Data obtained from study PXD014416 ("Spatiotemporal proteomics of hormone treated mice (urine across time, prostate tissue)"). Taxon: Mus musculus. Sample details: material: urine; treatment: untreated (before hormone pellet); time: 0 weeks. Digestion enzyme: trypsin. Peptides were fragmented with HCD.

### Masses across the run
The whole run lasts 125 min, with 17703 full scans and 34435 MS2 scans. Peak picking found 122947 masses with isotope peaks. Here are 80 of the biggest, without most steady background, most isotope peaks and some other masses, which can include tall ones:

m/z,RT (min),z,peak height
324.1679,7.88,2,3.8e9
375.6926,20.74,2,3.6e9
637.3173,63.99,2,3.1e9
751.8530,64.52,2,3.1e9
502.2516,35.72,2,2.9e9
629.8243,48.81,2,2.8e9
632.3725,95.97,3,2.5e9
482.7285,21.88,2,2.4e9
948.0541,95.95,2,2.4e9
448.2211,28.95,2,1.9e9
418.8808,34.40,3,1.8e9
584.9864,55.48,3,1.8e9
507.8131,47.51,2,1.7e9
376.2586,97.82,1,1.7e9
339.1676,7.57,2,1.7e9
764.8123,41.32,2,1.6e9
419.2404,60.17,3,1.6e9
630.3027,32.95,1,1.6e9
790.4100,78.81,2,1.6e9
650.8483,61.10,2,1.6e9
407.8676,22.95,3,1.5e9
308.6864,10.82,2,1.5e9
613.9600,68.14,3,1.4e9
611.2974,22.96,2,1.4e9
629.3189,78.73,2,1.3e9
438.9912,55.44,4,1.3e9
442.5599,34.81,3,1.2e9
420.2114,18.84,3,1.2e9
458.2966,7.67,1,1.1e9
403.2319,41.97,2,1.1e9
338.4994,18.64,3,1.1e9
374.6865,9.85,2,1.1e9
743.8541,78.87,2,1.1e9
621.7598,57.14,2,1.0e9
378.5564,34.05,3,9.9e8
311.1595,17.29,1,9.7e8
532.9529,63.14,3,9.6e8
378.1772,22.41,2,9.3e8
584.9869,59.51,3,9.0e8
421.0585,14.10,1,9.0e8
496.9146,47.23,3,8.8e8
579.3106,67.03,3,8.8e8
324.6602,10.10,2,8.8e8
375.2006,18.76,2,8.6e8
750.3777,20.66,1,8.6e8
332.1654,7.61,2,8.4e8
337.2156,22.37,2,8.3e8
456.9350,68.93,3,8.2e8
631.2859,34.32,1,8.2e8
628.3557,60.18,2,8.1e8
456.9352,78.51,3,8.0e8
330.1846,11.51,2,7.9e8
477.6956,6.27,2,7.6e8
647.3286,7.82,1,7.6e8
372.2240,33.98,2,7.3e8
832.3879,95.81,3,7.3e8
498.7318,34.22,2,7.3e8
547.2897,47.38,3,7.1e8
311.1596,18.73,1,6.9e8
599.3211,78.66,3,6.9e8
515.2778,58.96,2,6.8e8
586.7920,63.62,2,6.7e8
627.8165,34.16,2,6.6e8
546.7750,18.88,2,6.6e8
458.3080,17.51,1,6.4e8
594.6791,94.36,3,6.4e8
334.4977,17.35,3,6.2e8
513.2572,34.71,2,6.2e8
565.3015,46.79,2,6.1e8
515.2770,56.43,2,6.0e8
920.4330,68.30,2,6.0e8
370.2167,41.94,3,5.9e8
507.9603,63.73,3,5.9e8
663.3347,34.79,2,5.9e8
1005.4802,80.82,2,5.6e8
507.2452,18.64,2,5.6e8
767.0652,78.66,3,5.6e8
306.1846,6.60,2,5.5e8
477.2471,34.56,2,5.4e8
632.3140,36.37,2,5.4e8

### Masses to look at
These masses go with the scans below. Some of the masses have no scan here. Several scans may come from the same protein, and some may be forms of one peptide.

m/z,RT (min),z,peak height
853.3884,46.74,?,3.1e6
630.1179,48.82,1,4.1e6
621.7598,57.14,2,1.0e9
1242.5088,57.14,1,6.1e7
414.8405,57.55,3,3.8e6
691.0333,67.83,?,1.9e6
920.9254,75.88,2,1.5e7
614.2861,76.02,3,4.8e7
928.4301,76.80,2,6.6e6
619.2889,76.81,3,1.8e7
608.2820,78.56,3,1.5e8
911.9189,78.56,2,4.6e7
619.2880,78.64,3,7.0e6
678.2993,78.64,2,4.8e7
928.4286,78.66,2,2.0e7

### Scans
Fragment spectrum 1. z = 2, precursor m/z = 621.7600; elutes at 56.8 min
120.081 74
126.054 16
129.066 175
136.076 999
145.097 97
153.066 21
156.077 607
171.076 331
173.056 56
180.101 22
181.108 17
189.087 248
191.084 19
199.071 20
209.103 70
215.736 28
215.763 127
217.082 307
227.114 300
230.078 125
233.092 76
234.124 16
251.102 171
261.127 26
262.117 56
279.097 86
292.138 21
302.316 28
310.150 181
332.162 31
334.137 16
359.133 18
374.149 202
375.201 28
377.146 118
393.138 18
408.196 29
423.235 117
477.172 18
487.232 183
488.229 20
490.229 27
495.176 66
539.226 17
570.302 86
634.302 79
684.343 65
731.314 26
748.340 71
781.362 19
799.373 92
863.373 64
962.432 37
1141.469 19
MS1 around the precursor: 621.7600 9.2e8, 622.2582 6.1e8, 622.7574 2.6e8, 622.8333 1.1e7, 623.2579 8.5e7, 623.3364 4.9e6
Ion assignments: Imm-F 120.081, Imm-Y 136.076, y1 156.077, a2 189.087, b2-H2O 199.071, y2-H2O 209.103, b2 217.082, y2 227.114, int DN 230.078, int NF-CO 234.124, int DY-CO 251.102, int LM(ox) 261.127, int NF 262.117, int DY 279.097, y3-CH4SO 310.150, int LM(ox)A 332.162, y3 374.149, int NFL 375.201, int DNF 377.146, int YDN 393.138, int FLM(ox) 408.196, y4-CH4SO 423.235, y4 487.232, int DNFL 490.229, b4 495.176, y5-CH4SO 570.302, y5 634.302, y6-CH4SO 684.343, y6-NH3 731.314, y6 748.340, y7-CH4SO 799.373, y7 863.373, y8-CH4SO 962.432, y9 1141.469
Candidate sequences:
1) TDYDNFLM(ox)AH: 0.99

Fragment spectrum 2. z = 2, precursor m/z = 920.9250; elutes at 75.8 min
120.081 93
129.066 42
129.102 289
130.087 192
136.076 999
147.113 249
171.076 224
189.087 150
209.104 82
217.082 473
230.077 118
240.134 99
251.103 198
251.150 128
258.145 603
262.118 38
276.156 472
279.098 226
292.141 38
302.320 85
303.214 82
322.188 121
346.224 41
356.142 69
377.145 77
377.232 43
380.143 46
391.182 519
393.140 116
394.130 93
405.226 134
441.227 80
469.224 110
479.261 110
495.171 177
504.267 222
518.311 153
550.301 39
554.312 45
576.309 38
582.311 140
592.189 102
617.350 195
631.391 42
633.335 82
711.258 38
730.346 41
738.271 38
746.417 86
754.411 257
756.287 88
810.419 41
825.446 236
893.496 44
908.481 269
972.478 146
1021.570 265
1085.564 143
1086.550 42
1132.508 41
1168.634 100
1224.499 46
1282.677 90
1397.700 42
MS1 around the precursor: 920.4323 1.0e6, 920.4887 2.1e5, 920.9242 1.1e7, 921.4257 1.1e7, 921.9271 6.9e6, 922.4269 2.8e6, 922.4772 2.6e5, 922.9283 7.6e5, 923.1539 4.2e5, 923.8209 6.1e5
Against scan 1, the neutral mass is about 598.33 Da heavier. Recurring here: that scan's b2 and b4. Shifted by that mass: scan 1's y1 to 754.411 (y6 here), y2 to 825.446 (y7 here), y3 to 972.478 (y8 here), y4 to 1085.564 (y9 here).
Ion assignments: Imm-F 120.081, y1-H2O 129.102, y1-NH3 130.087, Imm-Y 136.076, y1 147.113, a2 189.087, int AH 209.104, b2 217.082, int DN 230.077, int DY-CO 251.103, int HL 251.150, y2-H2O 258.145, int NF 262.118, y2 276.156, int DY 279.098, int AHL 322.188, int M(ox)AH 356.142, int DNF 377.145, b3 380.143, y3 391.182, int YDN 393.140, int LM(ox)AH 469.224, int HLIN(deam) 479.261, b4 495.171, y4 504.267, b5-NH3 592.189, y5 617.350, b6-H2O 738.271, y6 754.411, b6 756.287, y7 825.446, y8-CH4SO 908.481, y8 972.478, y9-CH4SO 1021.570, y9 1085.564, y10-CH4SO 1168.634, b10 1224.499, y11-CH4SO 1282.677, y12-CH4SO 1397.700
Candidate sequences:
1) TDYDNFLM(ox)AHLIN(deam)EK: 0.99

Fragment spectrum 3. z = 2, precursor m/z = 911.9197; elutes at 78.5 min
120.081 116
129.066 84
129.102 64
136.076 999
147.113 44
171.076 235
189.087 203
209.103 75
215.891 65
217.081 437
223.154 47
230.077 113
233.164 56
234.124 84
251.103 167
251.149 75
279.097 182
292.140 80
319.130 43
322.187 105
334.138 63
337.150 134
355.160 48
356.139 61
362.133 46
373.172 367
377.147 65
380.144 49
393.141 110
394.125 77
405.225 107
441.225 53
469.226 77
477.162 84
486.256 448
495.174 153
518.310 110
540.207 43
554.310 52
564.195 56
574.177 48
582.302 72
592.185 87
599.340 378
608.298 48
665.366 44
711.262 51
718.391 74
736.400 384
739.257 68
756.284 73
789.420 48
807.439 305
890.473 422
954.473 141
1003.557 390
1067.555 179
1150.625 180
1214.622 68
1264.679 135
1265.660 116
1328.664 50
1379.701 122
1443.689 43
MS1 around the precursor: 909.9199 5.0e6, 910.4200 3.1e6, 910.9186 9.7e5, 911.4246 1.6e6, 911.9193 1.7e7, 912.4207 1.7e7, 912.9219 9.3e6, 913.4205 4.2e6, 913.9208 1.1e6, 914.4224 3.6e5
Against scan 2, this peptide measures about 18.01 Da lighter. The peaks in common include scan 2's b2, b3, b4, b6 and y1. Shifted by that mass: scan 2's y3 to 373.172, y4 to 486.256, y5 to 599.340, y6 to 736.400, y7 to 807.439.
Ion assignments: Imm-F 120.081, y1-H2O 129.102, Imm-Y 136.076, y1 147.113, a2 189.087, int AH 209.103, b2 217.081, int HL-CO 223.154, int DN 230.077, int DY-CO 251.103, int HL 251.149, int DY 279.097, int AHL 322.187, y3-H2O 355.160, int M(ox)AH 356.139, b3-H2O 362.133, y3 373.172, int DNF 377.147, b3 380.144, int YDN 393.141, int DYD 394.125, y4-NH3 469.226, b4-H2O 477.162, y4 486.256, b4 495.174, int YDNF 540.207, b5-NH3 592.185, y5 599.340, y6-H2O 718.391, y6 736.400, b6-NH3 739.257, b6 756.284, y7-H2O 789.420, y7 807.439, y8-CH4SO 890.473, y8 954.473, y9-CH4SO 1003.557, y9 1067.555, y10-CH4SO 1150.625, y10 1214.622, y11 1328.664, y12-CH4SO 1379.701, y12 1443.689
Candidate sequences:
1) TDYDNFLM(ox)AHLIN(-nh3)EK: 0.75
2) none of these: 0.25

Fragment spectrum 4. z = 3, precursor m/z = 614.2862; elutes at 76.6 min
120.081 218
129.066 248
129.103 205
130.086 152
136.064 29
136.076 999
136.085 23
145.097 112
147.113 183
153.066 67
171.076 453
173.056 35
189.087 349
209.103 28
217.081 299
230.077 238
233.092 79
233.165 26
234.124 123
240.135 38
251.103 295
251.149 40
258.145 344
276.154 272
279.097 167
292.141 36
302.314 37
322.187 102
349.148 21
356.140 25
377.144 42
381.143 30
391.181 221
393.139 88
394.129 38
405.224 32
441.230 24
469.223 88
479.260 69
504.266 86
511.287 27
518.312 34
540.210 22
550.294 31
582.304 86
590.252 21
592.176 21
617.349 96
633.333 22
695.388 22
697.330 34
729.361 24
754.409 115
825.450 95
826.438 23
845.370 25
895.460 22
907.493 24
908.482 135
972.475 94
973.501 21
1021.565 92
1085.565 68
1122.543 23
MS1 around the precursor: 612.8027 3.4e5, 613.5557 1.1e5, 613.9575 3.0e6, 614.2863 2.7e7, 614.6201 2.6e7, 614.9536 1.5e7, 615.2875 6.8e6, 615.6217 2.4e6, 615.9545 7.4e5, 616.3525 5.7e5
Same neutral mass as scan 2, in a different charge state. Recurring here: scan 2's y2, y3, y4, y5, y6, y7, y8 and y9.
Ion assignments: Imm-F 120.081, y1-H2O 129.103, y1-NH3 130.086, Imm-Y 136.076, y1 147.113, a2 189.087, int AH 209.103, b2 217.081, int DN 230.077, int DY-CO 251.103, int HL 251.149, y2-H2O 258.145, y2 276.154, int DY 279.097, int AHL 322.187, int M(ox)AH 356.140, int DNF 377.144, y3 391.181, int YDN 393.139, int LM(ox)AH 469.223, int HLIN(deam) 479.260, y4 504.266, int YDNF 540.210, y5 617.349, y6 754.409, y7 825.450, y8-CH4SO 908.482, y8 972.475, y9-CH4SO 1021.565, y9 1085.565
Candidate sequences:
1) TDYDNFLM(ox)AHLIN(deam)EK: 0.99

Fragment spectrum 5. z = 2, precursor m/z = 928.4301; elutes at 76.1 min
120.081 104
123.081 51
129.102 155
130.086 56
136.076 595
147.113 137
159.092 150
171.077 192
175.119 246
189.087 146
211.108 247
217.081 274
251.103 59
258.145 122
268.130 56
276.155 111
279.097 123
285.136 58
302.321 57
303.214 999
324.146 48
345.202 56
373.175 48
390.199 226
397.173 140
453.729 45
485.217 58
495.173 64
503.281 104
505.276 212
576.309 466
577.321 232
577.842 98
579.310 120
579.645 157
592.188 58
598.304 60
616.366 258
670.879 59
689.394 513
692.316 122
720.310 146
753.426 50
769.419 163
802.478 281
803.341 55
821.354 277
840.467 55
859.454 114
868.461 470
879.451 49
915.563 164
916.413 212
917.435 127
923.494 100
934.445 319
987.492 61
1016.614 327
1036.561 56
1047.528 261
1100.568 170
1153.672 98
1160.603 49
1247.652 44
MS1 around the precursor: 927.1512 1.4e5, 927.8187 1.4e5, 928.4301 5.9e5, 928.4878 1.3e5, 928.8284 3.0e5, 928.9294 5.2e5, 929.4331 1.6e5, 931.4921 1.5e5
Relative to scan 4, this peptide measures about 15.01 Da heavier. The peaks in common include scan 4's b2, y1 and y2. Shifted by that mass: that scan's y6 to 769.419, y8 to 987.492, y9 to 1100.568.
Ion assignments: Imm-F 120.081, y1-H2O 129.102, y1-NH3 130.086, Imm-Y 136.076, y1 147.113, a2 189.087, b2 217.081, y2-H2O 258.145, y2 276.155, y3-NH3 373.175, y3 390.199, int LM(ox)AH(ox) 485.217, b4 495.173, y4 503.281, b5-NH3 592.188, y5 616.366, y6 769.419, y8-CH4SO 923.494, y8 987.492, y9 1100.568, y10 1247.652
Candidate sequences:
1) TDYDNFLM(ox)AH(ox)LINEK: 0.75
2) none of these: 0.25

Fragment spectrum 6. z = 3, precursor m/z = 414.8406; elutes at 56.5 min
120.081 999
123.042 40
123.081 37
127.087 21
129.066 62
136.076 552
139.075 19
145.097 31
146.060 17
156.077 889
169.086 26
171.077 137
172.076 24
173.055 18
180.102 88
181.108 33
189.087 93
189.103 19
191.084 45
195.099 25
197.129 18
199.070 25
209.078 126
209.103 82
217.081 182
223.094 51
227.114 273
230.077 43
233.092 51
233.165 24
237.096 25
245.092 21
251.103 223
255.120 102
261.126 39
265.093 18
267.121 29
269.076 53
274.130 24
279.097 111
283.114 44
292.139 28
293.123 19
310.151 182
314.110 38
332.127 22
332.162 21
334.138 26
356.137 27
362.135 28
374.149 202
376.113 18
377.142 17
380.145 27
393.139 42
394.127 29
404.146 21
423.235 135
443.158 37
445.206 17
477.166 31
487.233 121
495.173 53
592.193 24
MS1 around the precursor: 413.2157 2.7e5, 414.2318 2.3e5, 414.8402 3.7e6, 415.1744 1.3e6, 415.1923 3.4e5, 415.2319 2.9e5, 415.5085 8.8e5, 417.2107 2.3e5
Same neutral mass as scan 1, at another charge and at about the same time. The peaks in common include that scan's b2, b4, y1, y2, y3 and y4.
Ion assignments: Imm-F 120.081, Imm-Y 136.076, y1 156.077, a2 189.087, b2-H2O 199.070, y2-H2O 209.103, b2 217.081, y2 227.114, int DN 230.077, int DY-CO 251.103, int LM(ox) 261.126, int DY 279.097, y3-CH4SO 310.151, int LM(ox)A 332.162, y3-H2O 356.137, b3-H2O 362.135, y3 374.149, b3 380.145, int YDN 393.139, int DYD 394.127, y4-CH4SO 423.235, b4-H2O 477.166, y4 487.233, b4 495.173, b5-NH3 592.193
Candidate sequences:
1) TDYDNFLM(ox)AH: 0.99

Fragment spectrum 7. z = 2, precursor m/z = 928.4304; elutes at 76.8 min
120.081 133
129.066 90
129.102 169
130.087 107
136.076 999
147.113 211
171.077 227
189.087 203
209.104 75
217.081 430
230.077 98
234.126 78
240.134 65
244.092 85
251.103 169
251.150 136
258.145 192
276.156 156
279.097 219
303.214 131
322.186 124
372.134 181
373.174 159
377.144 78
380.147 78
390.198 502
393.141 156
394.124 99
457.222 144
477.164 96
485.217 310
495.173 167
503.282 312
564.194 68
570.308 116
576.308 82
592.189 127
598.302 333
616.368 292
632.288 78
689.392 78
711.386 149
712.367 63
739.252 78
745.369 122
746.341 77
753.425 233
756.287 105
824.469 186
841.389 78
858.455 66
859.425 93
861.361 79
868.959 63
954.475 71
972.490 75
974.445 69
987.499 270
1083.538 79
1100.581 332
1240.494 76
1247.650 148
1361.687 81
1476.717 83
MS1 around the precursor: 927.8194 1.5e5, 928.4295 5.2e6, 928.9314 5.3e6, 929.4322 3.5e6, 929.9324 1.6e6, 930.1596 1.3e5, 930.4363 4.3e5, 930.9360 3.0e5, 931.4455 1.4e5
Against scan 4, this peptide measures about 15.01 Da heavier. The peaks in common include scan 4's b2, y1 and y2. Shifted by that mass: that scan's y8 to 987.499, y9 to 1100.581.
Ion assignments: Imm-F 120.081, y1-H2O 129.102, y1-NH3 130.087, Imm-Y 136.076, y1 147.113, a2 189.087, int AH 209.104, b2 217.081, int DN 230.077, int NE 244.092, int DY-CO 251.103, int HL 251.150, y2-H2O 258.145, y2 276.156, int DY 279.097, int AHL 322.186, int M(diox)AH 372.134, y3-NH3 373.174, int DNF 377.144, b3 380.147, y3 390.198, int YDN 393.141, int DYD 394.124, b4-H2O 477.164, int LM(diox)AH 485.217, b4 495.173, y4 503.282, b5-NH3 592.189, y5 616.368, b6-NH3 739.252, y6 753.425, b6 756.287, y7 824.469, y8 987.499, y9 1100.581, b10 1240.494, y10 1247.650, y11 1361.687, y12 1476.717
Candidate sequences:
1) TDYDNFLM(diox)AHLINEK: 0.90

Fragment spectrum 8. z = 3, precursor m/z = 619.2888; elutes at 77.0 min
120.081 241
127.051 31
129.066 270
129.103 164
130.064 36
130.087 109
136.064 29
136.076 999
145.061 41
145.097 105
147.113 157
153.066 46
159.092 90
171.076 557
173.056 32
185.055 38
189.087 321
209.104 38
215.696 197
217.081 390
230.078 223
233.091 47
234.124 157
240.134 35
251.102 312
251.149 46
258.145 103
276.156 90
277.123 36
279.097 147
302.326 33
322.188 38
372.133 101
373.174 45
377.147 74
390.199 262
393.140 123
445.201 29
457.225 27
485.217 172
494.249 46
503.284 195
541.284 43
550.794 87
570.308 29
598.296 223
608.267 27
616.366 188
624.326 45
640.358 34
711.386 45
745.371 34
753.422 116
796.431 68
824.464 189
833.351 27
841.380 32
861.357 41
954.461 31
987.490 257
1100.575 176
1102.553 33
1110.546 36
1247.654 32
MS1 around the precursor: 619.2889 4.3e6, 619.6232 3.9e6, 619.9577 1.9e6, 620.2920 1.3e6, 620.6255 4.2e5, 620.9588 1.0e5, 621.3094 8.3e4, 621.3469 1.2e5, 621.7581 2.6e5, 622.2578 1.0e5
The same neutral mass as scan 7, at another charge and at about the same time. Recurring here: that scan's y3, y4, y5, y6, y7, y8, y9 and y10.
Ion assignments: Imm-F 120.081, y1-H2O 129.103, y1-NH3 130.087, Imm-Y 136.076, y1 147.113, a2 189.087, int AH 209.104, b2 217.081, int DN 230.078, int DY-CO 251.102, int HL 251.149, y2-H2O 258.145, y2 276.156, int LM(diox) 277.123, int DY 279.097, int AHL 322.188, int M(diox)AH 372.133, y3-NH3 373.174, int DNF 377.147, y3 390.199, int YDN 393.140, int LM(diox)AH 485.217, y8++ 494.249, y4 503.284, y9++ 550.794, y5 616.366, y10++ 624.326, y6 753.422, y7 824.464, y8 987.490, y9 1100.575, y10 1247.654
Candidate sequences:
1) TDYDNFLM(diox)AHLINEK: 0.90

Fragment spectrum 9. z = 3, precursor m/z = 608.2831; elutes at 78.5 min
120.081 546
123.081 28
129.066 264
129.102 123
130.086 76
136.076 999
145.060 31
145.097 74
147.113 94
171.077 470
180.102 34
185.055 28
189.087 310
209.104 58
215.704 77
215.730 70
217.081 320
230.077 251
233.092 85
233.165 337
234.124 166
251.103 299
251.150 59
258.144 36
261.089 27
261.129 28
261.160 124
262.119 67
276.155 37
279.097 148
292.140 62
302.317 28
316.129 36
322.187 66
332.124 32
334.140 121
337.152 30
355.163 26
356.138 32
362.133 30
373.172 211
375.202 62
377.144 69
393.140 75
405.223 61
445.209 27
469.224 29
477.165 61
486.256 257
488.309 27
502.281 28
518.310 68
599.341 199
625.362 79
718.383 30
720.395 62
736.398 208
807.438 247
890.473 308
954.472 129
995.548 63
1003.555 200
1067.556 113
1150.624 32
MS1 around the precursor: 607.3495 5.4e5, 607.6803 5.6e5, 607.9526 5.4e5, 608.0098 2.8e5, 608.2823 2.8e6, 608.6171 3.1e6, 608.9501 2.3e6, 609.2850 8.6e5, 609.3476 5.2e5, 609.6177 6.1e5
Against scan 2, the neutral mass is about 18.01 Da lighter. Recurring here: that scan's b2, y1 and y2. Moved by the same mass: scan 2's y3 to 373.172, y4 to 486.256, y5 to 599.341, y6 to 736.398, y7 to 807.438.
Ion assignments: Imm-F 120.081, y1-H2O 129.102, y1-NH3 130.086, Imm-Y 136.076, y1 147.113, a2 189.087, int AH 209.104, b2 217.081, int DN 230.077, int FL-CO 233.165, int NF-CO 234.124, int DY-CO 251.103, int HL 251.150, y2-H2O 258.144, int LM(ox) 261.129, int FL 261.160, int NF 262.119, y2 276.155, int DY 279.097, int AHL 322.187, y3-H2O 355.163, int M(ox)AH 356.138, b3-H2O 362.133, y3 373.172, int NFL 375.202, int DNF 377.144, int YDN 393.140, int LM(ox)AH 469.224, b4-H2O 477.165, y4 486.256, y5 599.341, y6-H2O 718.383, y6 736.398, y7 807.438, y8-CH4SO 890.473, y8 954.472, y9-CH4SO 1003.555, y9 1067.556, y10-CH4SO 1150.624
Candidate sequences:
1) TDYDNFLM(ox)AHLIN(-nh3)EK: 0.75
2) none of these: 0.25

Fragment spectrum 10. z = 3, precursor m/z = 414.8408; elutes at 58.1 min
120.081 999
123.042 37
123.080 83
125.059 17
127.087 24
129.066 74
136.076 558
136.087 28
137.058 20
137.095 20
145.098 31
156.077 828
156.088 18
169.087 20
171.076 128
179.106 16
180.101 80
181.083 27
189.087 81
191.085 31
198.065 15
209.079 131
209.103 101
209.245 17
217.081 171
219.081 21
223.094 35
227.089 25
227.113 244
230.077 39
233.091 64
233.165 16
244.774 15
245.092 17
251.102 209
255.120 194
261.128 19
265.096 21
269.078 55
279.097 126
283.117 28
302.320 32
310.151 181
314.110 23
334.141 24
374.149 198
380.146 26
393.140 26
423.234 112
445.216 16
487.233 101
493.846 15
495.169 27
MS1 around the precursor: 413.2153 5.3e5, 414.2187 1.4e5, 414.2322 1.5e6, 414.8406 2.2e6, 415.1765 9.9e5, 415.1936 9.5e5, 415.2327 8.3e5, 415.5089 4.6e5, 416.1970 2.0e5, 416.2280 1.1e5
Same precursor as scan 6, but 2 min later. The peaks in common include that scan's b2, b3, b4, y1, y2, y3 and y4.
Ion assignments: Imm-F 120.081, Imm-Y 136.076, y1 156.077, a2 189.087, int M(ox)A-CO 191.085, y2-H2O 209.103, b2 217.081, int M(ox)A 219.081, y2 227.113, int DN 230.077, int DY-CO 251.102, int LM(ox) 261.128, int DY 279.097, y3-CH4SO 310.151, y3 374.149, b3 380.146, int YDN 393.140, y4-CH4SO 423.234, y4 487.233, b4 495.169
Candidate sequences:
1) TDYDNFLM(ox)AH: 0.99

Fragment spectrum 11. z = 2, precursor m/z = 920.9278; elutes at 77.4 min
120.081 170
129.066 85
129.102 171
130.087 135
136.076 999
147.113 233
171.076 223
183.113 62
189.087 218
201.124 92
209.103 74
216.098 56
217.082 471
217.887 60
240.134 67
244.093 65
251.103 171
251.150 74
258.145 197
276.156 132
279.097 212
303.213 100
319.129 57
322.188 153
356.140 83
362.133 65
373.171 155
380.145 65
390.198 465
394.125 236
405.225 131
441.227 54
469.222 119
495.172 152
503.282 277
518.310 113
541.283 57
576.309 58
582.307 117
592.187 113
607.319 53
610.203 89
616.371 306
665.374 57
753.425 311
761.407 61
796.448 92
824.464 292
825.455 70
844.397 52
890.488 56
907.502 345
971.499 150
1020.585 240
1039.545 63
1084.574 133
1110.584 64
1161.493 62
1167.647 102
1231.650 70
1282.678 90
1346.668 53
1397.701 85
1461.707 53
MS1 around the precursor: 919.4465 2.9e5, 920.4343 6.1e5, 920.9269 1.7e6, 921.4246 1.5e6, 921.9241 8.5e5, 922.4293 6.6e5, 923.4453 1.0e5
Same neutral mass as scan 4, in a different charge state. A modification may sit on another residue here, which would move the fragments between the two sites. Shared peaks include scan 4's b2, y1 and y2.
Ion assignments: Imm-F 120.081, y1-H2O 129.102, y1-NH3 130.087, Imm-Y 136.076, y1 147.113, a2 189.087, int AH 209.103, int NE-CO 216.098, b2 217.082, int NE 244.093, int DY-CO 251.103, int HL 251.150, y2-H2O 258.145, y2 276.156, int DY 279.097, int AHL 322.188, int M(ox)AH 356.140, b3-H2O 362.133, y3-NH3 373.171, b3 380.145, y3 390.198, int DYD 394.125, int LM(ox)AH 469.222, b4 495.172, y4 503.282, b5-H2O 592.187, y10-H2O++ 607.319, b5 610.203, y5 616.371, y6 753.425, y7 824.464, y8-CH4SO 907.502, y8 971.499, y9-CH4SO 1020.585, y9 1084.574, y10-CH4SO 1167.647, y10 1231.650, y11-CH4SO 1282.678, y11 1346.668, y12-CH4SO 1397.701, y12 1461.707
Candidate sequences:
1) TDYDN(deam)FLM(ox)AHLINEK: 0.99

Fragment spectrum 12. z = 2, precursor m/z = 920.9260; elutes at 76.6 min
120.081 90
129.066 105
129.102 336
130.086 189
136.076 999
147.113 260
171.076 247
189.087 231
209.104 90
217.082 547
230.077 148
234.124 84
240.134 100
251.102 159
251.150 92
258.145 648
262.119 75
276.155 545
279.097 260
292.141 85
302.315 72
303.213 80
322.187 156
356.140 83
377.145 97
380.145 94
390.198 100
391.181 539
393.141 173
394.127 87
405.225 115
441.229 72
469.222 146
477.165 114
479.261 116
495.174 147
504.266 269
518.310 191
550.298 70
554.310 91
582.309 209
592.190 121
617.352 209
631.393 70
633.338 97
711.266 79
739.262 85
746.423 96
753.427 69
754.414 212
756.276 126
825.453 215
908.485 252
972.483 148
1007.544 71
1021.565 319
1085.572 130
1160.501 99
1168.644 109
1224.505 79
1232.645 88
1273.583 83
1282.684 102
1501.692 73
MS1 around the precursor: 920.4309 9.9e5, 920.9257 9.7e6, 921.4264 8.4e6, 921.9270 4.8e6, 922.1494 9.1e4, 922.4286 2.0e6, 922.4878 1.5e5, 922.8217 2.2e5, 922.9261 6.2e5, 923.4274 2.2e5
Same neutral mass as scan 4, at another charge and at about the same time. The peaks in common include scan 4's y2, y3, y4, y5, y6, y7, y8 and y9.
Ion assignments: Imm-F 120.081, y1-H2O 129.102, y1-NH3 130.086, Imm-Y 136.076, y1 147.113, a2 189.087, int AH 209.104, b2 217.082, int DN 230.077, int NF-CO 234.124, int DY-CO 251.102, int HL 251.150, y2-H2O 258.145, int NF 262.119, y2 276.155, int DY 279.097, int AHL 322.187, int M(ox)AH 356.140, int DNF 377.145, b3 380.145, y3 391.181, int YDN 393.141, int DYD 394.127, int LM(ox)AH 469.222, b4-H2O 477.165, int HLIN(deam) 479.261, b4 495.174, y4 504.266, b5-NH3 592.190, y5 617.352, b6-NH3 739.262, y6 754.414, b6 756.276, y7 825.453, y8-CH4SO 908.485, y8 972.483, y9-CH4SO 1021.565, y9 1085.572, b10-CH4SO 1160.501, y10-CH4SO 1168.644, b10 1224.505, y10 1232.645, b11-CH4SO 1273.583, y11-CH4SO 1282.684, b13-CH4SO 1501.692
Candidate sequences:
1) TDYDNFLM(ox)AHLIN(deam)EK: 0.99

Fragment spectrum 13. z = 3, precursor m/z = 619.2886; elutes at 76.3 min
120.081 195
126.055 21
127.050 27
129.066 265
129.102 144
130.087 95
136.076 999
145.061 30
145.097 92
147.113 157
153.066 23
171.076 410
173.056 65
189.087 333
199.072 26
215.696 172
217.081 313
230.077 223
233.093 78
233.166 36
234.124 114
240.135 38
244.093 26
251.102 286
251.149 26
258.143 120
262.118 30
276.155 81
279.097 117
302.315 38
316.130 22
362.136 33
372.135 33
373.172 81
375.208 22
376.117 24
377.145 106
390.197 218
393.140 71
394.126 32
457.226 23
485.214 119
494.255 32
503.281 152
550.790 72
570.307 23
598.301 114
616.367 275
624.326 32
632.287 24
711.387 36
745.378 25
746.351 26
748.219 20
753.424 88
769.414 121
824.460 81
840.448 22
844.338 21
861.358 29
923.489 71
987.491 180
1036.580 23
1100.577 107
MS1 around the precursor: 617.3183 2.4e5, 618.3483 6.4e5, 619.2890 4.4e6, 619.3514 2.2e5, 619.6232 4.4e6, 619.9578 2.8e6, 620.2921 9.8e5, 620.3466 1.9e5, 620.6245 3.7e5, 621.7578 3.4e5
The same precursor as scan 8. Recurring here: scan 8's y5, y6, y7, y8, y8++, y9, y9++ and y10++.
Ion assignments: Imm-F 120.081, y1-H2O 129.102, y1-NH3 130.087, Imm-Y 136.076, y1 147.113, a2 189.087, b2-H2O 199.072, b2 217.081, int DN 230.077, int NF-CO 234.124, int NE 244.093, int DY-CO 251.102, int HL 251.149, y2-H2O 258.143, int NF 262.118, y2 276.155, int DY 279.097, b3-H2O 362.136, int M(diox)AH 372.135, y3-NH3 373.172, int DNF 377.145, y3 390.197, int YDN 393.140, int DYD 394.126, int LM(diox)AH 485.214, y8++ 494.255, y4 503.281, y9++ 550.790, y5 616.367, y10++ 624.326, y6 753.424, y7 824.460, y8 987.491, y9 1100.577
Candidate sequences:
1) TDYDNFLM(diox)AHLINEK: 0.90

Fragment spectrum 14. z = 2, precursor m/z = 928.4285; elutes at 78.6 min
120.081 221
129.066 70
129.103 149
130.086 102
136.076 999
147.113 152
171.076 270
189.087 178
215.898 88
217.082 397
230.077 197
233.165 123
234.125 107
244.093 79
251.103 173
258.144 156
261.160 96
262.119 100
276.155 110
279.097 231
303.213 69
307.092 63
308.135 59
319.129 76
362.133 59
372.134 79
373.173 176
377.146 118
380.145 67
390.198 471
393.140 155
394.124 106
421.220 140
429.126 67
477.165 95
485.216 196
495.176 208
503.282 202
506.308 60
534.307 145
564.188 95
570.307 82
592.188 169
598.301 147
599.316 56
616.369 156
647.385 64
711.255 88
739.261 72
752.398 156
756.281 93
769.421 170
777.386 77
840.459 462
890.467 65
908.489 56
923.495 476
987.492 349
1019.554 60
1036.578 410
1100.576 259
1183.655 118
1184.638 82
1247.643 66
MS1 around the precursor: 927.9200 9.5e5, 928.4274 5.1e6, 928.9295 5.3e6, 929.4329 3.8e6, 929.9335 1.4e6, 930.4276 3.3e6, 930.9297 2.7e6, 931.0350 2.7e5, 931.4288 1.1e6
Compared with scan 11, this peptide measures about 15.00 Da heavier. The peaks in common include that scan's b2, b3, b4, y1, y2, y3, y4 and y5.
Ion assignments: Imm-F 120.081, y1-H2O 129.103, y1-NH3 130.086, Imm-Y 136.076, y1 147.113, a2 189.087, b2 217.082, int DN 230.077, int FL-CO 233.165, int NF-CO 234.125, int NE 244.093, int DY-CO 251.103, y2-H2O 258.144, int FL 261.160, int NF 262.119, y2 276.155, int DY 279.097, b3-H2O 362.133, int M(ox)AH(ox) 372.134, y3-NH3 373.173, int DNF 377.146, b3 380.145, y3 390.198, int YDN 393.140, int DYD 394.124, b4-H2O 477.165, int LM(ox)AH(ox) 485.216, b4 495.176, y4 503.282, b5-NH3 592.188, y5 616.369, b6-NH3 739.261, y6-NH3 752.398, b6 756.281, y6 769.421, y7 840.459, y8-CH4SO 923.495, y8 987.492, y9-CH4SO 1036.578, y9 1100.576, y10 1247.643
Candidate sequences:
1) TDYDNFLM(ox)AH(ox)LINEK: 0.90

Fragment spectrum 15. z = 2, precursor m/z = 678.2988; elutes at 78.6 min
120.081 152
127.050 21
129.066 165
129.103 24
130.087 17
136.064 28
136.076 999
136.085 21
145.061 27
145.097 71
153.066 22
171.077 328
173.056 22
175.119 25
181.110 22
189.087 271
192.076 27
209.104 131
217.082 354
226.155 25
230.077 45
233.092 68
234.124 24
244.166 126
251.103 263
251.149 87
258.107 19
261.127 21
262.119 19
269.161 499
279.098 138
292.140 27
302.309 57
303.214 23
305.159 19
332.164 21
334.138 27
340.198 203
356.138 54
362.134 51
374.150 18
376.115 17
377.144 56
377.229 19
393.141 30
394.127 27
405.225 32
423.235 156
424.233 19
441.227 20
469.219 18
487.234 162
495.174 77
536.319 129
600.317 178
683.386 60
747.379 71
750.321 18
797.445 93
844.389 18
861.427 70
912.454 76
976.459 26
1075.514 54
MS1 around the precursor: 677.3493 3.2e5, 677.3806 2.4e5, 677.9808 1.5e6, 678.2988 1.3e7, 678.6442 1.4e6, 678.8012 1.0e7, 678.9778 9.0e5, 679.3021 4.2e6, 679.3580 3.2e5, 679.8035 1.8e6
Compared with scan 1, the neutral mass is about 113.08 Da heavier. Recurring here: that scan's b2 and b4. Shifted by that mass: scan 1's y1 to 269.161 (y2 here), y2 to 340.198 (y3 here), y3 to 487.234 (y4 here), y4 to 600.317 (y5 here), y5 to 747.379 (y6 here).
Ion assignments: Imm-F 120.081, Imm-Y 136.076, int AH-CO 181.110, a2 189.087, int AH 209.104, b2 217.082, int DN 230.077, int NF-CO 234.124, int DY-CO 251.103, y2-H2O 251.149, int LM(ox) 261.127, int NF 262.119, y2 269.161, int DY 279.098, int LM(ox)A 332.164, y3 340.198, int M(ox)AH 356.138, b3-H2O 362.134, int DNF 377.144, int YDN 393.141, int DYD 394.127, y4-CH4SO 423.235, y4-H2O 469.219, y4 487.234, b4 495.174, y5-CH4SO 536.319, y5 600.317, y6-CH4SO 683.386, y6 747.379, y7 861.427, y8-CH4SO 912.454, y8 976.459, y9-CH4SO 1075.514
Candidate sequences:
1) TDYDNFLM(ox)AHL: 0.99

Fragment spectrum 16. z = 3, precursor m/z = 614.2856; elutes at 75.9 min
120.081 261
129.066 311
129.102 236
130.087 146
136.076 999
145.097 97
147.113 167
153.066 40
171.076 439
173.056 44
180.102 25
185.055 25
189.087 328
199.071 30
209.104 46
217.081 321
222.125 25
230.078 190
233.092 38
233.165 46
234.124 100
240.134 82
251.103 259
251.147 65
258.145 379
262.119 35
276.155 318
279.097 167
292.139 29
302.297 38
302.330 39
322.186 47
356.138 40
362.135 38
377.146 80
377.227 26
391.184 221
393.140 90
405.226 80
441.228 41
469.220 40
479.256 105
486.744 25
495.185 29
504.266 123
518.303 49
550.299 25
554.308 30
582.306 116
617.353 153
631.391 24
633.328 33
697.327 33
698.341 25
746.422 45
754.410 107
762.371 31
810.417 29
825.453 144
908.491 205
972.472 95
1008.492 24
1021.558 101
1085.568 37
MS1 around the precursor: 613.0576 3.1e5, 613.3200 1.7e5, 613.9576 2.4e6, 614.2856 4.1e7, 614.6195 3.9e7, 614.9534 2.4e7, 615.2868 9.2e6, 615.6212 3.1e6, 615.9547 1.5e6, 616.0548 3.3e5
The same neutral mass as scan 2, in a different charge state and at about the same time. The peaks in common include scan 2's y2, y3, y4, y5, y6, y7, y8 and y9.
Ion assignments: Imm-F 120.081, y1-H2O 129.102, y1-NH3 130.087, Imm-Y 136.076, y1 147.113, a2 189.087, b2-H2O 199.071, int AH 209.104, b2 217.081, int DN 230.078, int NF-CO 234.124, int DY-CO 251.103, y2-H2O 258.145, int NF 262.119, y2 276.155, int DY 279.097, int AHL 322.186, int M(ox)AH 356.138, b3-H2O 362.135, int DNF 377.146, y3 391.184, int YDN 393.140, int LM(ox)AH 469.220, y8++ 486.744, y4 504.266, y5 617.353, y6 754.410, y7 825.453, y8 972.472, y9 1085.568
Candidate sequences:
1) TDYDNFLM(ox)AHLIN(deam)EK: 0.99

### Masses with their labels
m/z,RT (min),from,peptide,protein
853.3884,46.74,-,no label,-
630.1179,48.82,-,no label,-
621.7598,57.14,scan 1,TDYDNFLM(ox)AH,Mup11 (or a close relative)
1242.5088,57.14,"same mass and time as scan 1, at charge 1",TDYDNFLM(ox)AH,Mup11 (or a close relative)
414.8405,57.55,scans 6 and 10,TDYDNFLM(ox)AH,Mup11 (or a close relative)
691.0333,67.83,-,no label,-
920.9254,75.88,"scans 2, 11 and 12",TDYDNFLM(ox)AHLIN(deam)EK,Mup11 (or a close relative)
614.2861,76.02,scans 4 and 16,TDYDNFLM(ox)AHLIN(deam)EK,Mup11 (or a close relative)
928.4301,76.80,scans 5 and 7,TDYDNFLM(diox)AHLINEK,Mup11 (or a close relative)
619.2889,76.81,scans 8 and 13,TDYDNFLM(diox)AHLINEK,Mup11 (or a close relative)
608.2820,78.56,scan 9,TDYDNFLM(ox)AHLIN(-nh3)EK (uncertain),"Mup11 (or a close relative), if the peptide is right"
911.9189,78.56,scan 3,TDYDNFLM(ox)AHLIN(-nh3)EK (uncertain),"Mup11 (or a close relative), if the peptide is right"
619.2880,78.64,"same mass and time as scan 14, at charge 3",TDYDNFLM(ox)AH(ox)LINEK,Mup11 (or a close relative)
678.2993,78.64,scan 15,TDYDNFLM(ox)AHL,Mup11 (or a close relative)
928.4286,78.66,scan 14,TDYDNFLM(ox)AH(ox)LINEK,Mup11 (or a close relative)

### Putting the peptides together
- Scans 1, 2, 4, 6, 7, 8, 10, 11, 12, 13, 14, 15 and 16: 3 peptides of Major urinary protein 11 (Mup11, P04938). These scans cover residues 114-128 of its 181 residues. Each could also come from a close relative. Scans 3, 5 and 9 may belong here too.